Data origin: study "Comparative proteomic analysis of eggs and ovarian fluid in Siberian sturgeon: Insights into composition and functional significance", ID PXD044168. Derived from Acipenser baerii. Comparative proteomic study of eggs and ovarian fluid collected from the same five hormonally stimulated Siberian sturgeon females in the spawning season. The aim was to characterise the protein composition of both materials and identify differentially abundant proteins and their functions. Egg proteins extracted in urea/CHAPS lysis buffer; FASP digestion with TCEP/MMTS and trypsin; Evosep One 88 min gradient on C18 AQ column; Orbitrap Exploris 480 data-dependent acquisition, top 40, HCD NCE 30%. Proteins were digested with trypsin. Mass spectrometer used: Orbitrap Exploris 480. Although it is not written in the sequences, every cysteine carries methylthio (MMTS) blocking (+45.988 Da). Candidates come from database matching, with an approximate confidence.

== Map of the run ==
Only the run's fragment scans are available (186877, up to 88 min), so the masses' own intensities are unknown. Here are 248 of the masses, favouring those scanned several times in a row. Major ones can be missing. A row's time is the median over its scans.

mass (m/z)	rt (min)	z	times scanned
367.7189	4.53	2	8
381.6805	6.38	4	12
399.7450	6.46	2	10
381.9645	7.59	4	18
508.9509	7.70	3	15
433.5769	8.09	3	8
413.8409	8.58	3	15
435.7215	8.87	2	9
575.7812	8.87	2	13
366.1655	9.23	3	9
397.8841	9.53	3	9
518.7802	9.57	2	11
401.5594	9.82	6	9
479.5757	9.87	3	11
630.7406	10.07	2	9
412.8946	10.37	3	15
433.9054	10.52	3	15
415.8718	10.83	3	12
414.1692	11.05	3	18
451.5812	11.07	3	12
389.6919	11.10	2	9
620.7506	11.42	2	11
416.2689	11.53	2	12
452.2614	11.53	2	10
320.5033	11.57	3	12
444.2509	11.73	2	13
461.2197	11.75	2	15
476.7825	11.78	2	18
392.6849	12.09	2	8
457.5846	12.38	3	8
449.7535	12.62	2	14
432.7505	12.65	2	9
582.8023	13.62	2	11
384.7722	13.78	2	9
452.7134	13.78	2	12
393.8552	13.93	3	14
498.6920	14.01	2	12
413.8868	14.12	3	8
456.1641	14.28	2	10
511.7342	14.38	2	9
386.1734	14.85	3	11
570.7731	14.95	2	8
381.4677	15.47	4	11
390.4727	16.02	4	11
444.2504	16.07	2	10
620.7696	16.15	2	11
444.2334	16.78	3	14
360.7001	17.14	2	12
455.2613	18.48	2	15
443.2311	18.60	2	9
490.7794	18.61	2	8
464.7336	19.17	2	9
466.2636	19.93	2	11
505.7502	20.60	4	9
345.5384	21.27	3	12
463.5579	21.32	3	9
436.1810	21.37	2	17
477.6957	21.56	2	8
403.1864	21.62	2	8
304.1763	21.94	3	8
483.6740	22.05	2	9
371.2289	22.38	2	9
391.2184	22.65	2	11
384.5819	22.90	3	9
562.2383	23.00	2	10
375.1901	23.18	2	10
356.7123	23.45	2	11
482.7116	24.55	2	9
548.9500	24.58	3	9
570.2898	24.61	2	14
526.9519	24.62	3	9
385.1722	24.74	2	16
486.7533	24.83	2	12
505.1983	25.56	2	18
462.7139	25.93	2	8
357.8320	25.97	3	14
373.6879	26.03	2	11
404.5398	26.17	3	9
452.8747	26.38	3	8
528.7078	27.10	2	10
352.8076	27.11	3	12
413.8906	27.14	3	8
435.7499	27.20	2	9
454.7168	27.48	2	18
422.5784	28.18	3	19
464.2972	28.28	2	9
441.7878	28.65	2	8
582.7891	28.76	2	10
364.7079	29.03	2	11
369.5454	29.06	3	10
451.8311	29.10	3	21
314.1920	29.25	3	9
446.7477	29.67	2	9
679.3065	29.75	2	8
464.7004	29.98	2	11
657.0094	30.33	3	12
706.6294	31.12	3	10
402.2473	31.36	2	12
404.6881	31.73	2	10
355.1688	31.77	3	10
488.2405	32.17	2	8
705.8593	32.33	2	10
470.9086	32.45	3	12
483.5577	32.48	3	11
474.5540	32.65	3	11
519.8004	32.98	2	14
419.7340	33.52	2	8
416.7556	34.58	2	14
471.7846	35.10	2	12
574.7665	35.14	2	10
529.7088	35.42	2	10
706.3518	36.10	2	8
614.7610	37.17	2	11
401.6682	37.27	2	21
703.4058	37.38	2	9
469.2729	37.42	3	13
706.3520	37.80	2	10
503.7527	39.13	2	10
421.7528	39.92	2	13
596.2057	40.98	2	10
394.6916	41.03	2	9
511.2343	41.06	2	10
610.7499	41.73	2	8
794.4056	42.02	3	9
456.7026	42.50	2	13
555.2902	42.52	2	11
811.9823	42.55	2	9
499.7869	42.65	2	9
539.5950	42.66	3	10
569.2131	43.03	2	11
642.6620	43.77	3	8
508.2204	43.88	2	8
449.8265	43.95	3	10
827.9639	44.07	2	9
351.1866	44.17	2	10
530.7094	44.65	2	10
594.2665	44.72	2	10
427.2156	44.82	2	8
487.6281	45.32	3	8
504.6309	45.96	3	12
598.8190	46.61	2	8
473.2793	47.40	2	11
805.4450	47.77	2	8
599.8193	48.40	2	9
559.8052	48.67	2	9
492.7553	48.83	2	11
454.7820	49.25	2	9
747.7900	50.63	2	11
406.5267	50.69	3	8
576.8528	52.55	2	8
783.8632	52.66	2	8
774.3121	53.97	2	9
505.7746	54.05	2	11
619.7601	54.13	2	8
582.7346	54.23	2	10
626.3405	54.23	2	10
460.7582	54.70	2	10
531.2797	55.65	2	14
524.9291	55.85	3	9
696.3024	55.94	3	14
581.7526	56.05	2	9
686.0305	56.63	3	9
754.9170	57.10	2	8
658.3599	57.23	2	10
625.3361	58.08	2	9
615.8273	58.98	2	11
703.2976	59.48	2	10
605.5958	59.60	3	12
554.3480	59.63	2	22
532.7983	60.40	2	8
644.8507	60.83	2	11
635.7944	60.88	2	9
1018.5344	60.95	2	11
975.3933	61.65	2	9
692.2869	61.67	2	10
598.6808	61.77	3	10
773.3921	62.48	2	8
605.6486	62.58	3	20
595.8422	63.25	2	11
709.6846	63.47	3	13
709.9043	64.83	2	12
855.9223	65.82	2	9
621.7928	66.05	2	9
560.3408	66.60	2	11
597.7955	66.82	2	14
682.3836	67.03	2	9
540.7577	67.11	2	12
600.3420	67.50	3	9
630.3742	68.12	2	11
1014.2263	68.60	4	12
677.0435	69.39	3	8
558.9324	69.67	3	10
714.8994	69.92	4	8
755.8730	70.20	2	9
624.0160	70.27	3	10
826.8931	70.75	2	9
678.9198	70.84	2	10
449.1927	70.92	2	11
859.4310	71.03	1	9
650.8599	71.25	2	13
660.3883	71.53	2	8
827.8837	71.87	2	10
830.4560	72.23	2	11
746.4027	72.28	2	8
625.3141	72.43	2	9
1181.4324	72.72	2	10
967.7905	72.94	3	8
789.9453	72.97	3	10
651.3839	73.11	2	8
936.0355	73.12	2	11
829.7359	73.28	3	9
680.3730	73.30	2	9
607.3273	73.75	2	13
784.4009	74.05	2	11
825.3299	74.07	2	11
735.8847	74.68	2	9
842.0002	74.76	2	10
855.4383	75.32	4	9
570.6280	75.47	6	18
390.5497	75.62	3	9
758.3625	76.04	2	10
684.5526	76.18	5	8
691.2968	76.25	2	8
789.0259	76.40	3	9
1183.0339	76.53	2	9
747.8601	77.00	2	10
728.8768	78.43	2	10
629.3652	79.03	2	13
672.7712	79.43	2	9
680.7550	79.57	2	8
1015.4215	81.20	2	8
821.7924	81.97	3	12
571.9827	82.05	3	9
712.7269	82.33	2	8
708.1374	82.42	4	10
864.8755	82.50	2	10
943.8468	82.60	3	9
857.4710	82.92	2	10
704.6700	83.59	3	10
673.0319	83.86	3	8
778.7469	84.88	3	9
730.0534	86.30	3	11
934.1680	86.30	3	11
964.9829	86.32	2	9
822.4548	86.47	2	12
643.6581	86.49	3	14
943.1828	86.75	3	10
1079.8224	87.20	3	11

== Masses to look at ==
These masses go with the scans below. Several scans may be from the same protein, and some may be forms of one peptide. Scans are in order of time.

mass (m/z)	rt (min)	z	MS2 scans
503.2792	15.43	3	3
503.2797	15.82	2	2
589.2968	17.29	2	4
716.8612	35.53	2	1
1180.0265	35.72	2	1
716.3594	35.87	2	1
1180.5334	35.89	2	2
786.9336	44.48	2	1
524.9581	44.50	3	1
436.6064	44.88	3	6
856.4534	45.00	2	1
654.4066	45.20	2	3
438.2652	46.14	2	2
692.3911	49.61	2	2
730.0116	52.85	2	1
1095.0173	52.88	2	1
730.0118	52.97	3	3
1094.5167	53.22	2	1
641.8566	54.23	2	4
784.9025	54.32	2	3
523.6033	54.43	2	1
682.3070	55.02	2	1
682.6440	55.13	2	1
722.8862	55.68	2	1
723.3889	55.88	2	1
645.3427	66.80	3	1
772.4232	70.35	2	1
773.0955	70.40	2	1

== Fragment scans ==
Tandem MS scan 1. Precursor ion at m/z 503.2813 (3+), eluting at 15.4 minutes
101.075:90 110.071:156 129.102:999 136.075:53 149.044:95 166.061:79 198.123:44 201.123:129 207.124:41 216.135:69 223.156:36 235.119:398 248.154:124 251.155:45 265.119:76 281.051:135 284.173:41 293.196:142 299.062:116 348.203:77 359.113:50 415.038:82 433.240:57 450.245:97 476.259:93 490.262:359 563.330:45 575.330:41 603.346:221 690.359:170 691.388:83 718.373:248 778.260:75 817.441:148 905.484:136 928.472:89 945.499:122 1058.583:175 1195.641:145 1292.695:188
Explained peaks:
m/z 433.240: y4
m/z 490.262: y5 +G
m/z 603.346: y6 +I
m/z 718.373: y7 +D
m/z 817.441: y8 +V
m/z 945.499: y9 +Q
m/z 1058.583: y10 +I
m/z 1195.641: y11 +H
m/z 1292.695: y12 +P
m/z 216.135: b2 +SK
m/z 450.245: b4 +PH
m/z 563.330: b5 +I
m/z 691.388: b6 +Q
m/z 905.484: b8 +VD
m/z 129.102: y1-H2O
m/z 928.472: y9-NH3
m/z 198.123: b2-H2O
m/z 207.124: int(PH-CO)
m/z 235.119: int(PH)
m/z 348.203: int(PHI)
m/z 476.259: int(PHIQ)
m/z 575.330: int(PHIQV)
m/z 690.359: int(PHIQVD)
m/z 110.071: immonium H
Best match: SKPHIQVDIGGQTK
Assignment confidence: confident, 98%

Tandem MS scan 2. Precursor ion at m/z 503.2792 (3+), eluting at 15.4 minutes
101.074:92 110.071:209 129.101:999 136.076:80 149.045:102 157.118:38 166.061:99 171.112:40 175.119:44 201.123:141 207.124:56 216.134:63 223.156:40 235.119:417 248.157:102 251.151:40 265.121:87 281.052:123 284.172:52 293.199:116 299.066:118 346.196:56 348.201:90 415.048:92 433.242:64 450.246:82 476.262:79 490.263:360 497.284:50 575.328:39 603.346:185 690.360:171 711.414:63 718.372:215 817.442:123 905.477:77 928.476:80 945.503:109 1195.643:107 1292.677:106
Same precursor as scan 1 and at about the same time. Shared peaks include that scan's b8, y4, y5, y6, y7, y8, y9 and y11.
Explained peaks:
m/z 248.157: y2 +TK
m/z 433.242: y4 +GQ
m/z 490.263: y5 +G
m/z 603.346: y6 +I
m/z 718.372: y7 +D
m/z 817.442: y8 +V
m/z 945.503: y9 +Q
m/z 1195.643: y11 +HI
m/z 216.134: b2 +SK
m/z 450.246: b4 +PH
m/z 346.196: b6 2+ +IQ
m/z 905.477: b8 +VD
m/z 129.101: y1-H2O
m/z 928.476: y9-NH3
m/z 348.201: int(PHI)
m/z 476.262: int(PHIQ)
m/z 575.328: int(PHIQV)
m/z 690.360: int(PHIQVD)
m/z 110.071: immonium H
Best match: SKPHIQVDIGGQTK
Assignment confidence: confident, 98%

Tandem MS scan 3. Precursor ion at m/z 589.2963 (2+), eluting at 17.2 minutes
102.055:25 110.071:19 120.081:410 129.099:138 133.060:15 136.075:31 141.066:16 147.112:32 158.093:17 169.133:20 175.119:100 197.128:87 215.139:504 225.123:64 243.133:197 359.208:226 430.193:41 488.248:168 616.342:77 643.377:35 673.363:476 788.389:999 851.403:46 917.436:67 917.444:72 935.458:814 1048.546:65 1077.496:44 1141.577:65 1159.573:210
Explained peaks:
m/z 175.119: y1 +R
m/z 359.208: y3 +PS
m/z 488.248: y4 +E
m/z 616.342: y5 +K
m/z 673.363: y6 +G
m/z 788.389: y7 +N(deam)
m/z 935.458: y8 +F
m/z 1048.546: y9 +L
m/z 243.133: b2 +EL
m/z 158.093: y1-NH3
m/z 917.444: y8-H2O
m/z 225.123: b2-H2O
m/z 102.055: a1
m/z 215.139: a2
m/z 430.193: int(N(deam)GKE)
m/z 120.081: immonium F
Best match: ELFN(deam)GKEPSR
Assignment confidence: confident, 99%

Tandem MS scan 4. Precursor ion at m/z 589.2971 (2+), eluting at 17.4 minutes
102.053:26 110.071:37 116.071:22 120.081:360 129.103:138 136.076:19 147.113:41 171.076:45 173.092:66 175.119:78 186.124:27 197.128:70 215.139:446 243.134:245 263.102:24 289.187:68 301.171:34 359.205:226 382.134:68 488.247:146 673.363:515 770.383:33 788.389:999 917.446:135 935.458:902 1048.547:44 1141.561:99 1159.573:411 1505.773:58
Same precursor as scan 3 and at about the same time. Shared peaks include that scan's b2, y1, y3, y4, y6, y7, y8 and y9.
Explained peaks:
m/z 175.119: y1 +R
m/z 359.205: y3 +PS
m/z 488.247: y4 +E
m/z 673.363: y6 +GK
m/z 788.389: y7 +N(deam)
m/z 935.458: y8 +F
m/z 1048.547: y9 +L
m/z 243.134: b2 +EL
m/z 770.383: y7-H2O
m/z 917.446: y8-H2O
m/z 215.139: a2
m/z 186.124: int(GK)
m/z 263.102: int(FN(deam))
m/z 120.081: immonium F
Best match: ELFN(deam)GKEPSR
Assignment confidence: confident, 99%

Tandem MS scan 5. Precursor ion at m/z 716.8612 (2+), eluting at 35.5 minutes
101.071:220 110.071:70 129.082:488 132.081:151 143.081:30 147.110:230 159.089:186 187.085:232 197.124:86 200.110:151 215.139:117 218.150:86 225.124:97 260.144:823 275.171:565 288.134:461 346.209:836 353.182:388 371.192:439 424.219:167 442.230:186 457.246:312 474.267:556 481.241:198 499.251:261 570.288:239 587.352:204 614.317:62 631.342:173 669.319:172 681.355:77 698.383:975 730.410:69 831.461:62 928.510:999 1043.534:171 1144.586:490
Explained peaks:
m/z 147.110: y1 +K
m/z 631.342: y5
m/z 730.410: y6 +V
m/z 831.461: y7 +T
m/z 928.510: y8 +P
m/z 1043.534: y9 +D
m/z 1144.586: y10 +T
m/z 288.134: b2 +TW
m/z 614.317: y5-NH3
m/z 669.319: int(PTVQQD)
m/z 101.071: immonium Q
m/z 159.089: immonium W
Best match: TWTDPTVQQDIK as its M+1 isotope
Assignment confidence: confident, 99%

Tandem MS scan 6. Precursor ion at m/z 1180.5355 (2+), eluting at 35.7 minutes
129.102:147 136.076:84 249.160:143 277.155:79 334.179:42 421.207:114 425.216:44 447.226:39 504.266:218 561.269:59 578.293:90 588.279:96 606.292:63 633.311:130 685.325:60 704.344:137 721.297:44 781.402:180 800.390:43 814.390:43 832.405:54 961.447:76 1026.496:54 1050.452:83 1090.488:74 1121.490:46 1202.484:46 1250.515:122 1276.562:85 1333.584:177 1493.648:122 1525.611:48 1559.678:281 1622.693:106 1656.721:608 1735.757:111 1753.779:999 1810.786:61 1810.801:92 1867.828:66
Explained peaks:
m/z 504.266: y4
m/z 633.311: y5 +E
m/z 704.344: y6 +A
m/z 832.405: y7 +Q
m/z 961.447: y8 +E
m/z 1090.488: y9 +E
m/z 1276.562: y11 +GE
m/z 1333.584: y12 +G
m/z 1559.678: y14 +PE
m/z 1656.721: y15 +P
m/z 1753.779: y16 +P
m/z 1810.801: y17 +G
m/z 1867.828: y18 +G
m/z 277.155: b2 +LY
m/z 334.179: b3 +G
m/z 421.207: b4 +S
m/z 606.292: b7 +AGG
m/z 800.390: b9 +PP
m/z 1026.496: b11 +PE
m/z 814.390: y7-H2O
m/z 1735.757: y16-H2O
m/z 588.279: b7-H2O
m/z 685.325: b8-H2O
m/z 249.160: a2
m/z 578.293: a7
m/z 136.076: immonium Y
Best match: LYGSAGGPPPEGGEEEQAEKDEL as its M+1 isotope
Assignment confidence: confident, 99%

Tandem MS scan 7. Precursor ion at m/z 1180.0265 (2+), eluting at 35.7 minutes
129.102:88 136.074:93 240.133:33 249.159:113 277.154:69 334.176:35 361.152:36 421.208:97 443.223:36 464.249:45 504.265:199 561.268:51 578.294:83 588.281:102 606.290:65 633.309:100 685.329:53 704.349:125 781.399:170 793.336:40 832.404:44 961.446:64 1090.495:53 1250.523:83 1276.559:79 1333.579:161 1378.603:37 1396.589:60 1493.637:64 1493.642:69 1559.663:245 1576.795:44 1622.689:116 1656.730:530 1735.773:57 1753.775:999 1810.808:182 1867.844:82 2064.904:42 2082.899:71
Explained peaks:
m/z 504.265: y4
m/z 633.309: y5 +E
m/z 704.349: y6 +A
m/z 832.404: y7 +Q
m/z 961.446: y8 +E
m/z 1090.495: y9 +E
m/z 1276.559: y11 +GE
m/z 1333.579: y12 +G
m/z 1559.663: y14 +PE
m/z 1656.730: y15 +P
m/z 1753.775: y16 +P
m/z 1810.808: y17 +G
m/z 1867.844: y18 +G
m/z 2082.899: y21 +GSA
m/z 277.154: b2 +LY
m/z 334.176: b3 +G
m/z 421.208: b4 +S
m/z 606.290: b7 +AGG
m/z 1735.773: y16-H2O
m/z 2064.904: y21-H2O
m/z 588.281: b7-H2O
m/z 685.329: b8-H2O
m/z 249.159: a2
m/z 578.294: a7
m/z 136.074: immonium Y
Best match: LYGSAGGPPPEGGEEEQAEKDEL
Assignment confidence: confident, 99%

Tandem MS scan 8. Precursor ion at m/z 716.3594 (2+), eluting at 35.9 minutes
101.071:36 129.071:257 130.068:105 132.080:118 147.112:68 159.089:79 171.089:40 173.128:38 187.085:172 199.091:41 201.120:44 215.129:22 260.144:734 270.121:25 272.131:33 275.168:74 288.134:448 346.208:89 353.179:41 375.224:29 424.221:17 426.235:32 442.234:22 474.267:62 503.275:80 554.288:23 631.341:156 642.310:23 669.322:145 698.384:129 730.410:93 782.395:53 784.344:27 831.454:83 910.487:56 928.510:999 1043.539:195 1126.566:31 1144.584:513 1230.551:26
Explained peaks:
m/z 147.112: y1 +K
m/z 375.224: y3 +DI
m/z 631.341: y5 +QQ
m/z 730.410: y6 +V
m/z 831.454: y7 +T
m/z 928.510: y8 +P
m/z 1043.539: y9 +D
m/z 1144.584: y10 +T
m/z 288.134: b2 +TW
m/z 1126.566: y10-H2O
m/z 270.121: b2-H2O
m/z 426.235: int(PTVQ)
m/z 669.322: int(PTVQQD)
m/z 101.071: immonium Q
m/z 159.089: immonium W
Best match: TWTDPTVQQDIK
Assignment confidence: confident, 99%

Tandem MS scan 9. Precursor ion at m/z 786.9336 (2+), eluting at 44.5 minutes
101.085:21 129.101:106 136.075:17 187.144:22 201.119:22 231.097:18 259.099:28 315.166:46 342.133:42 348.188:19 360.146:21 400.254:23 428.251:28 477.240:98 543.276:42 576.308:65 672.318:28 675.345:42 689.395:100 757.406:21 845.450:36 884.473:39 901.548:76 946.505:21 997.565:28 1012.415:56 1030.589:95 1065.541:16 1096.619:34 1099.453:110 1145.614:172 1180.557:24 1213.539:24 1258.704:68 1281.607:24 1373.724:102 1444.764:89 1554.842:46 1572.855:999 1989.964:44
Explained peaks:
m/z 477.240: y5
m/z 576.308: y6 +V
m/z 689.395: y7 +L
m/z 901.548: y9 +IV
m/z 1030.589: y10 +E
m/z 1145.614: y11 +D
m/z 1258.704: y12 +I
m/z 1373.724: y13 +D
m/z 1444.764: y14 +A
m/z 315.166: b3 +KAD
m/z 428.251: b4 +I
m/z 543.276: b5 +D
m/z 672.318: b6 +E
m/z 884.473: b8 +IV
m/z 997.565: b9 +L
m/z 1096.619: b10 +V
m/z 400.254: a4
m/z 1572.855: prec
Best match: KADIDEIVLVGGSTR
Assignment confidence: confident, 99%

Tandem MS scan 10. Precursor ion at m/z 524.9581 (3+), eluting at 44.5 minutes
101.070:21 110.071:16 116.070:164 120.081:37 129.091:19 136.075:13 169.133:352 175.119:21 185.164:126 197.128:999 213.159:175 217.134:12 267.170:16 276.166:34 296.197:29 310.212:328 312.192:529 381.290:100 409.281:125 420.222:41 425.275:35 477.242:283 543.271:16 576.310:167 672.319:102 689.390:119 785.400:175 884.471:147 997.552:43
The same neutral mass as scan 9, in a different charge state and at about the same time. Recurring here: that scan's b5, b6, b8, b9, y5, y6 and y7.
Explained peaks:
m/z 175.119: y1 +R
m/z 276.166: y2 +T
m/z 420.222: y4 +GS
m/z 477.242: y5 +G
m/z 576.310: y6 +V
m/z 689.390: y7 +L
m/z 543.271: b5
m/z 672.319: b6 +E
m/z 785.400: b7 +I
m/z 884.471: b8 +V
m/z 997.552: b9 +L
Best match: KADIDEIVLVGGSTR
Assignment confidence: confident, 99%

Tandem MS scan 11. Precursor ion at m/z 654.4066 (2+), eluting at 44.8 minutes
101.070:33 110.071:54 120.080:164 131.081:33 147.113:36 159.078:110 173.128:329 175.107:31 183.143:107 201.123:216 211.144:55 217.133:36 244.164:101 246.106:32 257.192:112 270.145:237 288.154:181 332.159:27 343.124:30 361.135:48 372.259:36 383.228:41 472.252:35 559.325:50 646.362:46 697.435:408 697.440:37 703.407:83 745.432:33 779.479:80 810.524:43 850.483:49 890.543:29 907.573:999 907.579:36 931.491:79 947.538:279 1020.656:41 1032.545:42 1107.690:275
Explained peaks:
m/z 147.113: y1 +K
m/z 697.435: y6
m/z 810.524: y7 +I
m/z 907.573: y8 +P
m/z 1020.656: y9 +L
m/z 1107.690: y10 +S
m/z 201.123: b2 +TV
m/z 288.154: b3 +S
m/z 890.543: y8-NH3
m/z 270.145: b3-H2O
m/z 383.228: b4-H2O
m/z 173.128: a2
m/z 211.144: int(LP)
Best match: TVSLPIPIRPSK
Assignment confidence: confident, 99%
Probable second peptide in the scan: GAFTGEVSPAMIK (2+, m/z 654.34): y5 559.325, y6 646.362, y7 745.432, y9 931.491, y10 1032.545

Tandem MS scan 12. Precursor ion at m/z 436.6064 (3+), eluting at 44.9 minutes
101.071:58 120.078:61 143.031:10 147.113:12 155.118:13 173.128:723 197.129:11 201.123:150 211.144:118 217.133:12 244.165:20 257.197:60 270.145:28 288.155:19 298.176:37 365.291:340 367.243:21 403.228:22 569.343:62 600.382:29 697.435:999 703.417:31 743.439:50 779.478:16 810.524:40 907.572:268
The same neutral mass as scan 11, in a different charge state and at about the same time. The peaks in common include scan 11's b2, b3, y1, y6, y7 and y8.
Explained peaks:
m/z 147.113: y1 +K
m/z 600.382: y5
m/z 697.435: y6 +P
m/z 810.524: y7 +I
m/z 907.572: y8 +P
m/z 201.123: b2 +TV
m/z 288.155: b3 +S
m/z 270.145: b3-H2O
m/z 173.128: a2
m/z 211.144: int(LP)
m/z 298.176: int(SLP)
m/z 367.243: int(PIR)
Best match: TVSLPIPIRPSK
Assignment confidence: confident, 99%

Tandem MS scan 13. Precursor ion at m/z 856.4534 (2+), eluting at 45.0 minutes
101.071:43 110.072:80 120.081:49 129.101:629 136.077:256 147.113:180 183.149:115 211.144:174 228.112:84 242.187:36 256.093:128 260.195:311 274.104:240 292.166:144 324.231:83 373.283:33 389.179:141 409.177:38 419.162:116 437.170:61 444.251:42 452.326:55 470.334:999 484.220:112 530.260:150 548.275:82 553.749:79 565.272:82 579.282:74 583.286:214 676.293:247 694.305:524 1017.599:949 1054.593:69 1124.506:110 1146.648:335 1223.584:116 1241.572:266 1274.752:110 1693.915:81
Explained peaks:
m/z 147.113: y1 +K
m/z 260.195: y2 +L
m/z 373.283: y3 +I
m/z 470.334: y4 +P
m/z 1017.599: y9
m/z 1146.648: y10 +E
m/z 1274.752: y11 +K
m/z 274.104: b3 +DGT
m/z 437.170: b4 +Y
m/z 565.272: b5 +K
m/z 694.305: b6 +E
m/z 1241.572: b11
m/z 242.187: y2-H2O
m/z 452.326: y4-H2O
m/z 256.093: b3-H2O
m/z 419.162: b4-H2O
m/z 676.293: b6-H2O
m/z 1124.506: b10-H2O
m/z 183.149: int(PI-CO)
m/z 211.144: int(PI)
m/z 292.166: int(YK)
m/z 324.231: int(PIL)
m/z 548.275: int(PYTSV)
m/z 136.077: immonium Y
Best match: DGTYKEPYTSVPILK as its M+1 isotope
Assignment confidence: confident, 99%

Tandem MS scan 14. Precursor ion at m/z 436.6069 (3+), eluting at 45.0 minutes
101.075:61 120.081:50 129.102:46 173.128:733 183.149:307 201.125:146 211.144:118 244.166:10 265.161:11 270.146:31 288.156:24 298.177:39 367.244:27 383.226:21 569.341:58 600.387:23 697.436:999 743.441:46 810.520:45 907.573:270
Same neutral mass as scan 11, in a different charge state and at about the same time. Recurring here: scan 11's b2, b3, y6, y7 and y8.
Explained peaks:
m/z 600.387: y5
m/z 697.436: y6 +P
m/z 810.520: y7 +I
m/z 907.573: y8 +P
m/z 201.125: b2 +TV
m/z 288.156: b3 +S
m/z 129.102: y1-H2O
m/z 270.146: b3-H2O
m/z 383.226: b4-H2O
m/z 173.128: a2
m/z 183.149: int(LP-CO)
m/z 211.144: int(LP)
m/z 298.177: int(SLP)
m/z 367.244: int(PIR)
Best match: TVSLPIPIRPSK
Assignment confidence: confident, 99%

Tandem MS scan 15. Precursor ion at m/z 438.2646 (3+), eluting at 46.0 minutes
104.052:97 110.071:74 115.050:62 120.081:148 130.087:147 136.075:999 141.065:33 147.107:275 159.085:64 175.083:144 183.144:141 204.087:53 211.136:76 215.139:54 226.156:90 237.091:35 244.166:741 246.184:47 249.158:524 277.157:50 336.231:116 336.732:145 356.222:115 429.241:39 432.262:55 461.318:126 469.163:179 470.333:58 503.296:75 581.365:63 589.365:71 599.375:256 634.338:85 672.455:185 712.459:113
Explained peaks: no ion series assigned
Best match: no peptide assigned

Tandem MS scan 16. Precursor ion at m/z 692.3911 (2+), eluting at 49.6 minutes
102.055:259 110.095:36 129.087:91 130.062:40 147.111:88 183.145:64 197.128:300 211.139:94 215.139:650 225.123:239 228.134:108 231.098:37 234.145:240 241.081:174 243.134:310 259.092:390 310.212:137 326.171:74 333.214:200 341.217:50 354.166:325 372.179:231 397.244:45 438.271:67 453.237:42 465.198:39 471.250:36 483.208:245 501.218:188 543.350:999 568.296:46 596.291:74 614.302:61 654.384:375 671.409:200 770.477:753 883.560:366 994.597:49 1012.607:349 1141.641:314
Explained peaks:
m/z 147.111: y1 +K
m/z 234.145: y2 +S
m/z 333.214: y3 +V
m/z 543.350: y5 +PI
m/z 671.409: y6 +Q
m/z 770.477: y7 +V
m/z 883.560: y8 +I
m/z 1012.607: y9 +E
m/z 1141.641: y10 +E
m/z 243.134: b2 +EL
m/z 372.179: b3 +E
m/z 501.218: b4 +E
m/z 614.302: b5 +I
m/z 654.384: y6-NH3
m/z 994.597: y9-H2O
m/z 225.123: b2-H2O
m/z 354.166: b3-H2O
m/z 483.208: b4-H2O
m/z 596.291: b5-H2O
m/z 102.055: a1
m/z 215.139: a2
m/z 228.134: int(VQ)
m/z 231.098: int(EE-CO)
m/z 241.081: int(EE-H2O)
m/z 259.092: int(EE)
m/z 310.212: int(PIV)
m/z 341.217: int(IVQ)
m/z 397.244: int(PIVS)
m/z 438.271: int(IVQP)
Best match: ELEEIVQPIVSK
Assignment confidence: confident, 99%

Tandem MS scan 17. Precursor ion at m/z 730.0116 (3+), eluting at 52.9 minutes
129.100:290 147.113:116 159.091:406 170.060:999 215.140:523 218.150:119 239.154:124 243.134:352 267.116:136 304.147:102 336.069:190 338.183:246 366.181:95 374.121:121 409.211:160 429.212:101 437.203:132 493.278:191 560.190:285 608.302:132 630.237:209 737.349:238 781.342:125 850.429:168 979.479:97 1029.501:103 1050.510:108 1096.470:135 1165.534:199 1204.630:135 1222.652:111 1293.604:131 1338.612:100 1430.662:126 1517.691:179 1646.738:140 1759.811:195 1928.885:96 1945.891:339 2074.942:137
Explained peaks:
m/z 147.113: y1 +K
m/z 218.150: y2 +A
m/z 493.278: y4 +FQ
m/z 608.302: y5 +D
m/z 737.349: y6 +E
m/z 850.429: y7 +I
m/z 979.479: y8 +E
m/z 1050.510: y9 +A
m/z 1165.534: y10 +D
m/z 1293.604: y11 +Q
m/z 1430.662: y12 +H
m/z 1517.691: y13 +S
m/z 1646.738: y14 +E
m/z 1759.811: y15 +L
m/z 1945.891: y16 +W
m/z 2074.942: y17 +E
m/z 243.134: b2 +IE
m/z 429.212: b3 +W
m/z 1338.612: b11
m/z 1928.885: y16-NH3
m/z 215.140: a2
m/z 159.091: immonium W
Best match: IEWLESHQDAEIEDFQAK
Assignment confidence: confident, 99%

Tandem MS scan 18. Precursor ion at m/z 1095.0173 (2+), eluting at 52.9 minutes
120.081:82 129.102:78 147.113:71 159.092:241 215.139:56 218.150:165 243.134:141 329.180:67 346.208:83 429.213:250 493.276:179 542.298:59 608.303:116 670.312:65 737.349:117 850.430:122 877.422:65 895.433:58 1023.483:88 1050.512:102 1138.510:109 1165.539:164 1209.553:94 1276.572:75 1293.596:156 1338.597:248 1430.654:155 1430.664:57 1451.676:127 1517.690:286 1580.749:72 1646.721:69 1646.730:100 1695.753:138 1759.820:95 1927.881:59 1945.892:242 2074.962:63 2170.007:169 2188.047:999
Explained peaks:
m/z 147.113: y1 +K
m/z 218.150: y2 +A
m/z 346.208: y3 +Q
m/z 493.276: y4 +F
m/z 608.303: y5 +D
m/z 737.349: y6 +E
m/z 850.430: y7 +I
m/z 1050.512: y9 +AE
m/z 1165.539: y10 +D
m/z 1293.596: y11 +Q
m/z 1430.654: y12 +H
m/z 1517.690: y13 +S
m/z 1646.730: y14 +E
m/z 1759.820: y15 +L
m/z 1945.892: y16 +W
m/z 243.134: b2 +IE
m/z 429.213: b3 +W
m/z 542.298: b4 +L
m/z 895.433: b7 +ESH
m/z 1023.483: b8 +Q
m/z 1138.510: b9 +D
m/z 1209.553: b10 +A
m/z 1338.597: b11 +E
m/z 1451.676: b12 +I
m/z 1695.753: b14 +ED
m/z 129.102: y1-H2O
m/z 329.180: y3-NH3
m/z 1276.572: y11-NH3
m/z 1927.881: y16-H2O
m/z 877.422: b7-H2O
m/z 215.139: a2
m/z 120.081: immonium F
m/z 159.092: immonium W
Best match: IEWLESHQDAEIEDFQAK as its M+1 isotope
Assignment confidence: confident, 99%

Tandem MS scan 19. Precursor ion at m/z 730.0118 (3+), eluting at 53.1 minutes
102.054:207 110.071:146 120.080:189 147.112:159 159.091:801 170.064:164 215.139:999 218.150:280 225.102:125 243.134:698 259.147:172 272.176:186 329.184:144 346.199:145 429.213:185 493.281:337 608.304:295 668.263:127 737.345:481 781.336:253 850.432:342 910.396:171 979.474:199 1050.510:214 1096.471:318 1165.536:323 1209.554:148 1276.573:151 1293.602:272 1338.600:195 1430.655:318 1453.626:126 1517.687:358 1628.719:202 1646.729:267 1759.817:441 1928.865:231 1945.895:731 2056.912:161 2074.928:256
The same precursor as scan 17 and at about the same time. Shared peaks include that scan's y10, y11, y12, y13, y14, y15, y16 and y17.
Explained peaks:
m/z 147.112: y1 +K
m/z 218.150: y2 +A
m/z 493.281: y4 +FQ
m/z 608.304: y5 +D
m/z 737.345: y6 +E
m/z 850.432: y7 +I
m/z 979.474: y8 +E
m/z 1050.510: y9 +A
m/z 1165.536: y10 +D
m/z 1293.602: y11 +Q
m/z 1430.655: y12 +H
m/z 1517.687: y13 +S
m/z 1646.729: y14 +E
m/z 1759.817: y15 +L
m/z 1945.895: y16 +W
m/z 2074.928: y17 +E
m/z 243.134: b2 +IE
m/z 429.213: b3 +W
m/z 1209.554: b10
m/z 1338.600: b11 +E
m/z 329.184: y3-NH3
m/z 1276.573: y11-NH3
m/z 1628.719: y14-H2O
m/z 1928.865: y16-NH3
m/z 2056.912: y17-H2O
m/z 215.139: a2
m/z 102.054: immonium E
m/z 110.071: immonium H
m/z 120.080: immonium F
m/z 159.091: immonium W
Best match: IEWLESHQDAEIEDFQAK
Assignment confidence: confident, 99%

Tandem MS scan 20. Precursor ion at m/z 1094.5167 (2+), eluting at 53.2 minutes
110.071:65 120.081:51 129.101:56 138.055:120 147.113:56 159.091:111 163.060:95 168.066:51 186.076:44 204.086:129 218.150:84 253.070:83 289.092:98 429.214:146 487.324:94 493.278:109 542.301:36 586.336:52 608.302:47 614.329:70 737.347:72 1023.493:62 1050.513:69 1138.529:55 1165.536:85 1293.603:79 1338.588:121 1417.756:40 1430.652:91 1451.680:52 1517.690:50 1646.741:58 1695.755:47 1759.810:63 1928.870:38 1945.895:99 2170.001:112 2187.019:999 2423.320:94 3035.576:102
The same neutral mass as scan 19, at another charge and at about the same time. Recurring here: scan 19's y9, y10, y11, y12, y13, y14, y15 and y16.
Explained peaks:
m/z 147.113: y1 +K
m/z 218.150: y2 +A
m/z 493.278: y4 +FQ
m/z 608.302: y5 +D
m/z 737.347: y6 +E
m/z 1050.513: y9 +AEI
m/z 1165.536: y10 +D
m/z 1293.603: y11 +Q
m/z 1430.652: y12 +H
m/z 1517.690: y13 +S
m/z 1646.741: y14 +E
m/z 1759.810: y15 +L
m/z 1945.895: y16 +W
m/z 429.214: b3 +IEW
m/z 542.301: b4 +L
m/z 1023.493: b8
m/z 1138.529: b9 +D
m/z 1338.588: b11 +AE
m/z 1451.680: b12 +I
m/z 1695.755: b14 +ED
m/z 129.101: y1-H2O
m/z 1928.870: y16-NH3
m/z 110.071: immonium H
m/z 120.081: immonium F
m/z 159.091: immonium W
Best match: IEWLESHQDAEIEDFQAK
Assignment confidence: confident, 99%

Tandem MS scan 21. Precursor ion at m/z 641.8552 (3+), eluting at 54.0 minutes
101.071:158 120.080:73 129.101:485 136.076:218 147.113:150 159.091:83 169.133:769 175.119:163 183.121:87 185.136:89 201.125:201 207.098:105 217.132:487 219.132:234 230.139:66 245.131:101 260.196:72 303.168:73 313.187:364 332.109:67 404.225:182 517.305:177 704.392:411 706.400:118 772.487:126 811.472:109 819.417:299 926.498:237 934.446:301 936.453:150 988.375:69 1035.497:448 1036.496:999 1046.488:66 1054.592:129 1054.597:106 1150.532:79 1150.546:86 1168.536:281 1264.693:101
Explained peaks: no ion series assigned
Best match: unknown

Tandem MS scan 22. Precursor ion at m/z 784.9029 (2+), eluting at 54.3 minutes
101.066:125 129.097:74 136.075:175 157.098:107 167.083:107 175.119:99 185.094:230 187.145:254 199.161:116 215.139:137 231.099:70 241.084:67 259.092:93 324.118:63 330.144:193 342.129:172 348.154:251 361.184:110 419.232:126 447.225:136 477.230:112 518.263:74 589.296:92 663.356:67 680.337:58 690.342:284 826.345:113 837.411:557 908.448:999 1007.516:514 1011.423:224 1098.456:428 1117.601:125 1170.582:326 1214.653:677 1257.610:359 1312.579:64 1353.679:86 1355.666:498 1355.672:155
Explained peaks:
m/z 175.119: y1 +R
m/z 361.184: y3 +GE
m/z 589.296: y5 +VE
m/z 690.342: y6 +T
m/z 837.411: y7 +F
m/z 908.448: y8 +A
m/z 1007.516: y9 +V
m/z 1170.582: y10 +Y
m/z 1257.610: y11 +S
m/z 215.139: b2 +IT
m/z 187.145: a2
m/z 330.144: int(PSY-H2O)
m/z 348.154: int(PSY)
m/z 419.232: int(VAFT)
m/z 447.225: int(PSYV)
m/z 518.263: int(PSYVA)
m/z 136.075: immonium Y
Best match: ITPSYVAFTVEGER
Assignment confidence: confident, 99%

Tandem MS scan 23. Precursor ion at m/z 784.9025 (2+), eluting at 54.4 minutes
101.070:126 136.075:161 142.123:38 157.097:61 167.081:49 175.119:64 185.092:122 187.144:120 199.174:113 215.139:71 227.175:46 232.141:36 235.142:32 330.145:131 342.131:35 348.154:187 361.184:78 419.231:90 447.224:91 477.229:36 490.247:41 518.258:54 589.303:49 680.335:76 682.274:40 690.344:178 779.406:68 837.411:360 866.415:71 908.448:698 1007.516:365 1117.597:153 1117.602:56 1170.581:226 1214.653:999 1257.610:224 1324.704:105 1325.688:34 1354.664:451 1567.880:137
The same precursor as scan 22 and at about the same time. Recurring here: scan 22's y1, y3, y6, y7, y8, y9, y10 and y11.
Explained peaks:
m/z 175.119: y1 +R
m/z 361.184: y3 +GE
m/z 690.344: y6 +TVE
m/z 837.411: y7 +F
m/z 908.448: y8 +A
m/z 1007.516: y9 +V
m/z 1170.581: y10 +Y
m/z 1257.610: y11 +S
m/z 1354.664: y12 +P
m/z 215.139: b2 +IT
m/z 187.144: a2
m/z 157.097: int(PS-CO)
m/z 167.081: int(PS-H2O)
m/z 185.092: int(PS)
m/z 330.145: int(PSY-H2O)
m/z 348.154: int(PSY)
m/z 419.231: int(VAFT)
m/z 447.224: int(PSYV)
m/z 518.258: int(PSYVA)
m/z 136.075: immonium Y
Best match: ITPSYVAFTVEGER
Assignment confidence: confident, 99%
Probable second peptide in the scan: LIQPPIQVYGVEGR (2+, m/z 784.94): b2 227.175, y2 232.141, y6 680.335, y7 779.406, y10 1117.602, y11 1214.653

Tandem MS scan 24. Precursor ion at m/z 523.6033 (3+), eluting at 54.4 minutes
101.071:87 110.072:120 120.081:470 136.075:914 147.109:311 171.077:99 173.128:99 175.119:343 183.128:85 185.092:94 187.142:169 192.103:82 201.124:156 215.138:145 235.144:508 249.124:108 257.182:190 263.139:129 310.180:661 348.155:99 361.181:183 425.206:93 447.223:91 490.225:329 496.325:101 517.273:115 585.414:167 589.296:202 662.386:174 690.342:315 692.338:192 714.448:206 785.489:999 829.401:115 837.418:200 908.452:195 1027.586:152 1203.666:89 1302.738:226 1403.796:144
Same neutral mass as scan 23, in a different charge state and at about the same time. The peaks in common include scan 23's b2, y1, y3, y6, y7 and y8.
Explained peaks:
m/z 175.119: y1 +R
m/z 361.181: y3 +GE
m/z 490.225: y4 +E
m/z 589.296: y5 +V
m/z 690.342: y6 +T
m/z 837.418: y7 +F
m/z 908.452: y8 +A
m/z 215.138: b2 +IT
m/z 187.142: a2
m/z 348.155: int(PSY)
m/z 447.223: int(PSYV)
m/z 120.081: immonium F
m/z 136.075: immonium Y
Best match: ITPSYVAFTVEGER
Assignment confidence: confident, 99%

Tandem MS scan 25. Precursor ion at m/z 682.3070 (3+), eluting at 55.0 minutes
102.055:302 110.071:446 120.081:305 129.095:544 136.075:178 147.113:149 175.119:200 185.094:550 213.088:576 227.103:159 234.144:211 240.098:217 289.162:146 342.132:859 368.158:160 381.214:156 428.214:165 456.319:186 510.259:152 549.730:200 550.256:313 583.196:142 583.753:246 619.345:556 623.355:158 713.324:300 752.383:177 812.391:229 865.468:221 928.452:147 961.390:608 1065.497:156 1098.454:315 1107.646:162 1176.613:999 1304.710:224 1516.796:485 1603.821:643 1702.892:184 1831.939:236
Explained peaks:
m/z 175.119: y1 +R
m/z 550.256: y4 +PYD
m/z 713.324: y5 +Y
m/z 812.391: y6 +V
m/z 961.390: y7 +C
m/z 1098.454: y8 +H
m/z 549.730: y8 2+
m/z 240.098: b2-NH3
m/z 368.158: b3-NH3
m/z 928.452: b8-H2O
m/z 1065.497: b9-H2O
m/z 110.071: immonium H
m/z 120.081: immonium F
m/z 136.075: immonium Y
Best match: QQQVDVTFHCVYPYDR as its M+1 isotope
Assignment confidence: probable, 90%

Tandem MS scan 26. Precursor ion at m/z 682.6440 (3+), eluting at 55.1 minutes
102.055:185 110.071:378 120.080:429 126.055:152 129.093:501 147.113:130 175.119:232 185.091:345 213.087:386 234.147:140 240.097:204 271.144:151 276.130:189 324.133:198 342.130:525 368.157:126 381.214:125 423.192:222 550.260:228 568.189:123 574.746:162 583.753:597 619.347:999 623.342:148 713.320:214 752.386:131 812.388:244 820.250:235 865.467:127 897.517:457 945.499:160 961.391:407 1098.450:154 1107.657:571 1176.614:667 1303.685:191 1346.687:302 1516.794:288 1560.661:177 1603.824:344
Explained peaks:
m/z 175.119: y1 +R
m/z 550.260: y4 +PYD
m/z 713.320: y5 +Y
m/z 812.388: y6 +V
m/z 961.391: y7 +C
m/z 1098.450: y8 +H
m/z 1560.661: y12
m/z 240.097: b2-NH3
m/z 368.157: b3-NH3
m/z 110.071: immonium H
m/z 120.080: immonium F
Best match: QQQVDVTFHCVYPYDR as its M+2 isotope
Assignment confidence: probable, 90%

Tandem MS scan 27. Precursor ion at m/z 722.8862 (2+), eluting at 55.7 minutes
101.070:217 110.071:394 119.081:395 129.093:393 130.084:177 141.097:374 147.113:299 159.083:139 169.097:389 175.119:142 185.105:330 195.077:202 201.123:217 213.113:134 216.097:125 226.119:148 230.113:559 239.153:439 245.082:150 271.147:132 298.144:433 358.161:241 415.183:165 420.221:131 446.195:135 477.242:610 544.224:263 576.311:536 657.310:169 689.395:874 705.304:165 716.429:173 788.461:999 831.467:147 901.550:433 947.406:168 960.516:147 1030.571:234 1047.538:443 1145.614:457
Against scan 10, this peptide measures about 128.09 Da lighter. The peaks in common include that scan's y1, y4, y5, y6 and y7. Moved by the same mass: that scan's b5 to 415.183 (b4 here), b6 to 544.224 (b5 here), b7 to 657.310 (b6 here).
Explained peaks:
m/z 175.119: y1 +R
m/z 420.221: y4 +GST
m/z 477.242: y5 +G
m/z 576.311: y6 +V
m/z 689.395: y7 +L
m/z 788.461: y8 +V
m/z 901.550: y9 +I
m/z 1145.614: y11 +DE
m/z 415.183: b4
m/z 544.224: b5 +E
m/z 657.310: b6 +I
m/z 358.161: int(IDE)
Best match: ADIDEIVLVGGSTR
Assignment confidence: confident, 99%

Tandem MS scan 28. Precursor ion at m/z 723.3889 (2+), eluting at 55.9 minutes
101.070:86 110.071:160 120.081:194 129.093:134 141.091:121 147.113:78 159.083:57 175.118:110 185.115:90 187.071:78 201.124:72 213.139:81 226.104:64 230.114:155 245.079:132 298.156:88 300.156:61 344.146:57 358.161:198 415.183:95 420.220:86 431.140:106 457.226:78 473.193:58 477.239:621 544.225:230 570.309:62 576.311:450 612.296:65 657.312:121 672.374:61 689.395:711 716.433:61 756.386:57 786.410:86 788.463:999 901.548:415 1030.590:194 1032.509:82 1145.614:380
Explained peaks:
m/z 175.118: y1 +R
m/z 420.220: y4 +GST
m/z 477.239: y5 +G
m/z 576.311: y6 +V
m/z 689.395: y7 +L
m/z 788.463: y8 +V
m/z 901.548: y9 +I
m/z 1030.590: y10 +E
m/z 1145.614: y11 +D
m/z 187.071: b2 +AD
m/z 300.156: b3 +I
m/z 415.183: b4 +D
m/z 544.225: b5 +E
m/z 657.312: b6 +I
m/z 756.386: b7 +V
m/z 672.374: y7-NH3
m/z 245.079: int(DE)
m/z 344.146: int(DID)
m/z 358.161: int(IDE)
m/z 457.226: int(DEIV)
Best match: ADIDEIVLVGGSTR as its M+1 isotope
Assignment confidence: confident, 99%

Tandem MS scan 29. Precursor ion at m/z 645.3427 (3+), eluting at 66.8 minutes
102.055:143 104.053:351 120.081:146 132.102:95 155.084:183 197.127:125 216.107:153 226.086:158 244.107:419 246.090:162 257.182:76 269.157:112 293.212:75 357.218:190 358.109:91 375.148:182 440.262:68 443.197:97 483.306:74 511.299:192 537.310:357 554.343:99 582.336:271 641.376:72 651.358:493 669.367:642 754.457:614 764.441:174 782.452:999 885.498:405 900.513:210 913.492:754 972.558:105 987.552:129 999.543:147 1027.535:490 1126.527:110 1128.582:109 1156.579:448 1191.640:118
Explained peaks:
m/z 440.262: y4
m/z 537.310: y5 +P
m/z 269.157: y5 2+
m/z 120.081: immonium F
Best match: DNHLLGTFDLTGIPPAPR
Assignment confidence: possible, 40%

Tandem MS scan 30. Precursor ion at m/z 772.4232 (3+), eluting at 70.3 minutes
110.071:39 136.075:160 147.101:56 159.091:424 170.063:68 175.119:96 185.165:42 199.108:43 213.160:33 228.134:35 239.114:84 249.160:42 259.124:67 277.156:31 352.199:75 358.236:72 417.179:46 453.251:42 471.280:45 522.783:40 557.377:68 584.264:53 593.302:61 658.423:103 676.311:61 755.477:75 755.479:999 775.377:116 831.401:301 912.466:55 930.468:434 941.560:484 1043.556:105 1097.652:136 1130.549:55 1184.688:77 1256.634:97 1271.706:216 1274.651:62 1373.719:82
Explained peaks:
m/z 175.119: y1 +R
m/z 557.377: y5
m/z 658.423: y6 +T
m/z 755.477: y7 +P
m/z 941.560: y8 +W
m/z 471.280: y8 2+
m/z 1097.652: y10 +GV
m/z 1184.688: y11 +S
m/z 1271.706: y12 +S
m/z 239.114: b2 +TH
m/z 352.199: b3 +I
m/z 453.251: b4 +T
m/z 831.401: b7 +YTN
m/z 930.468: b8 +V
m/z 1043.556: b9 +L
m/z 1274.651: b12 +SSG
m/z 1373.719: b13 +V
m/z 912.466: b8-H2O
m/z 1256.634: b12-H2O
m/z 185.165: int(VL-CO)
m/z 199.108: int(PT)
m/z 213.160: int(VL)
m/z 110.071: immonium H
m/z 136.075: immonium Y
m/z 159.091: immonium W
Best match: THITYTNVLSSGVWPTAVIVR as its M+1 isotope
Assignment confidence: confident, 99%

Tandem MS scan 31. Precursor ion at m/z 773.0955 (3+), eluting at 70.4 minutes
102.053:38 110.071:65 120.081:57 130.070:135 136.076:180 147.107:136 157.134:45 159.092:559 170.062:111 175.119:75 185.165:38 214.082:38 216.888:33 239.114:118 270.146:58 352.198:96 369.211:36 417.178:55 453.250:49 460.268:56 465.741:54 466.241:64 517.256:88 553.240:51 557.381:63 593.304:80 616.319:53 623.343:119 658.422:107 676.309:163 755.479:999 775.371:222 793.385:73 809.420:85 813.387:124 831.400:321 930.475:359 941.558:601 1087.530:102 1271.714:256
Explained peaks:
m/z 175.119: y1 +R
m/z 557.381: y5
m/z 658.422: y6 +T
m/z 755.479: y7 +P
m/z 941.558: y8 +W
m/z 1271.714: y12
m/z 239.114: b2 +TH
m/z 352.198: b3 +I
m/z 453.250: b4 +T
m/z 616.319: b5 +Y
m/z 831.400: b7 +TN
m/z 930.475: b8 +V
m/z 465.741: b8 2+
m/z 813.387: b7-H2O
m/z 270.146: int(PTA)
m/z 110.071: immonium H
m/z 136.076: immonium Y
m/z 159.092: immonium W
m/z 466.241: b8 2+ isotope
Best match: THITYTNVLSSGVWPTAVIVR as its M+3 isotope
Assignment confidence: confident, 99%

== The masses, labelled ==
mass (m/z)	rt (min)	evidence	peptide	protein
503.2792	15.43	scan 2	SKPHIQVDIGGQTK	hspa5
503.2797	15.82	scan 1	SKPHIQVDIGGQTK	hspa5
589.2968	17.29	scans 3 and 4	ELFN(deam)GKEPSR	hspa5
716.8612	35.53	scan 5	TWTDPTVQQDIK as its M+1 isotope	hspa5
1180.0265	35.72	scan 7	LYGSAGGPPPEGGEEEQAEKDEL	hspa5
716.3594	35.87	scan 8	TWTDPTVQQDIK	hspa5
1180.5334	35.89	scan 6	LYGSAGGPPPEGGEEEQAEKDEL as its M+1 isotope	hspa5
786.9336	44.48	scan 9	KADIDEIVLVGGSTR	hspa5
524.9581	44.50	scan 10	KADIDEIVLVGGSTR	hspa5
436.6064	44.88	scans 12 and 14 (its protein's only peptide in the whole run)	TVSLPIPIRPSK	Y+L amino acid transporter 2 (A0A444UEI6) (rests on one peptide)
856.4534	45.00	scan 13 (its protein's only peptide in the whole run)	DGTYKEPYTSVPILK as its M+1 isotope	Y+L amino acid transporter 2 (A0A444UEI6) (rests on one peptide)
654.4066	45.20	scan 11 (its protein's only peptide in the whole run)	TVSLPIPIRPSK	Y+L amino acid transporter 2 (A0A444UEI6) (rests on one peptide)
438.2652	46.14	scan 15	no label	-
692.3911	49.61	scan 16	ELEEIVQPIVSK	hspa5
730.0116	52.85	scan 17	IEWLESHQDAEIEDFQAK	hspa5
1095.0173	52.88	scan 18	IEWLESHQDAEIEDFQAK as its M+1 isotope	hspa5
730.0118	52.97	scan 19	IEWLESHQDAEIEDFQAK	hspa5
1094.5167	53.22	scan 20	IEWLESHQDAEIEDFQAK	hspa5
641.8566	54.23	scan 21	no label	-
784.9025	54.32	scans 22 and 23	ITPSYVAFTVEGER	hspa5
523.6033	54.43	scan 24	ITPSYVAFTVEGER	hspa5
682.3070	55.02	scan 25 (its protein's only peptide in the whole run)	QQQVDVTFHCVYPYDR as its M+1 isotope	Y+L amino acid transporter 2 (A0A444UEI6) (rests on one peptide)
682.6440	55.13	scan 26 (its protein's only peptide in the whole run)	QQQVDVTFHCVYPYDR as its M+2 isotope	Y+L amino acid transporter 2 (A0A444UEI6) (rests on one peptide)
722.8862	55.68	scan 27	ADIDEIVLVGGSTR	hspa5
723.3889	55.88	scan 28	ADIDEIVLVGGSTR as its M+1 isotope	hspa5
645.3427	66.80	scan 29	DNHLLGTFDLTGIPPAPR (only a guess)	hspa5, if the peptide is right
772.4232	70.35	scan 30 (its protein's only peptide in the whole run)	THITYTNVLSSGVWPTAVIVR as its M+1 isotope	Y+L amino acid transporter 2 (A0A444UEI6) (rests on one peptide)
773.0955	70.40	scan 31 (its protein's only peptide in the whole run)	THITYTNVLSSGVWPTAVIVR as its M+3 isotope	Y+L amino acid transporter 2 (A0A444UEI6) (rests on one peptide)

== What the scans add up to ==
- Scans 1, 2, 3, 4, 5, 6, 7, 8, 9, 10, 16, 17, 18, 19, 20, 22, 23, 24, 27 and 28: 9 peptides of Endoplasmic reticulum chaperone BIP (hspa5, A0A3G2LMS4, Acipenser oxyrinchus). These scans cover residues 59-72, 100-111, 122-135, 350-364, 374-383, 599-616 and 619-653 of its 653 residues. Scan 29 may belong here too.
- Scans 11, 12, 13, 14, 25, 26, 30 and 31: 4 peptides of Y+L amino acid transporter 2 (EOD39_1299, A0A444UEI6, Acipenser ruthenus). These scans cover residues 243-291 and 312-326 of its 512 residues.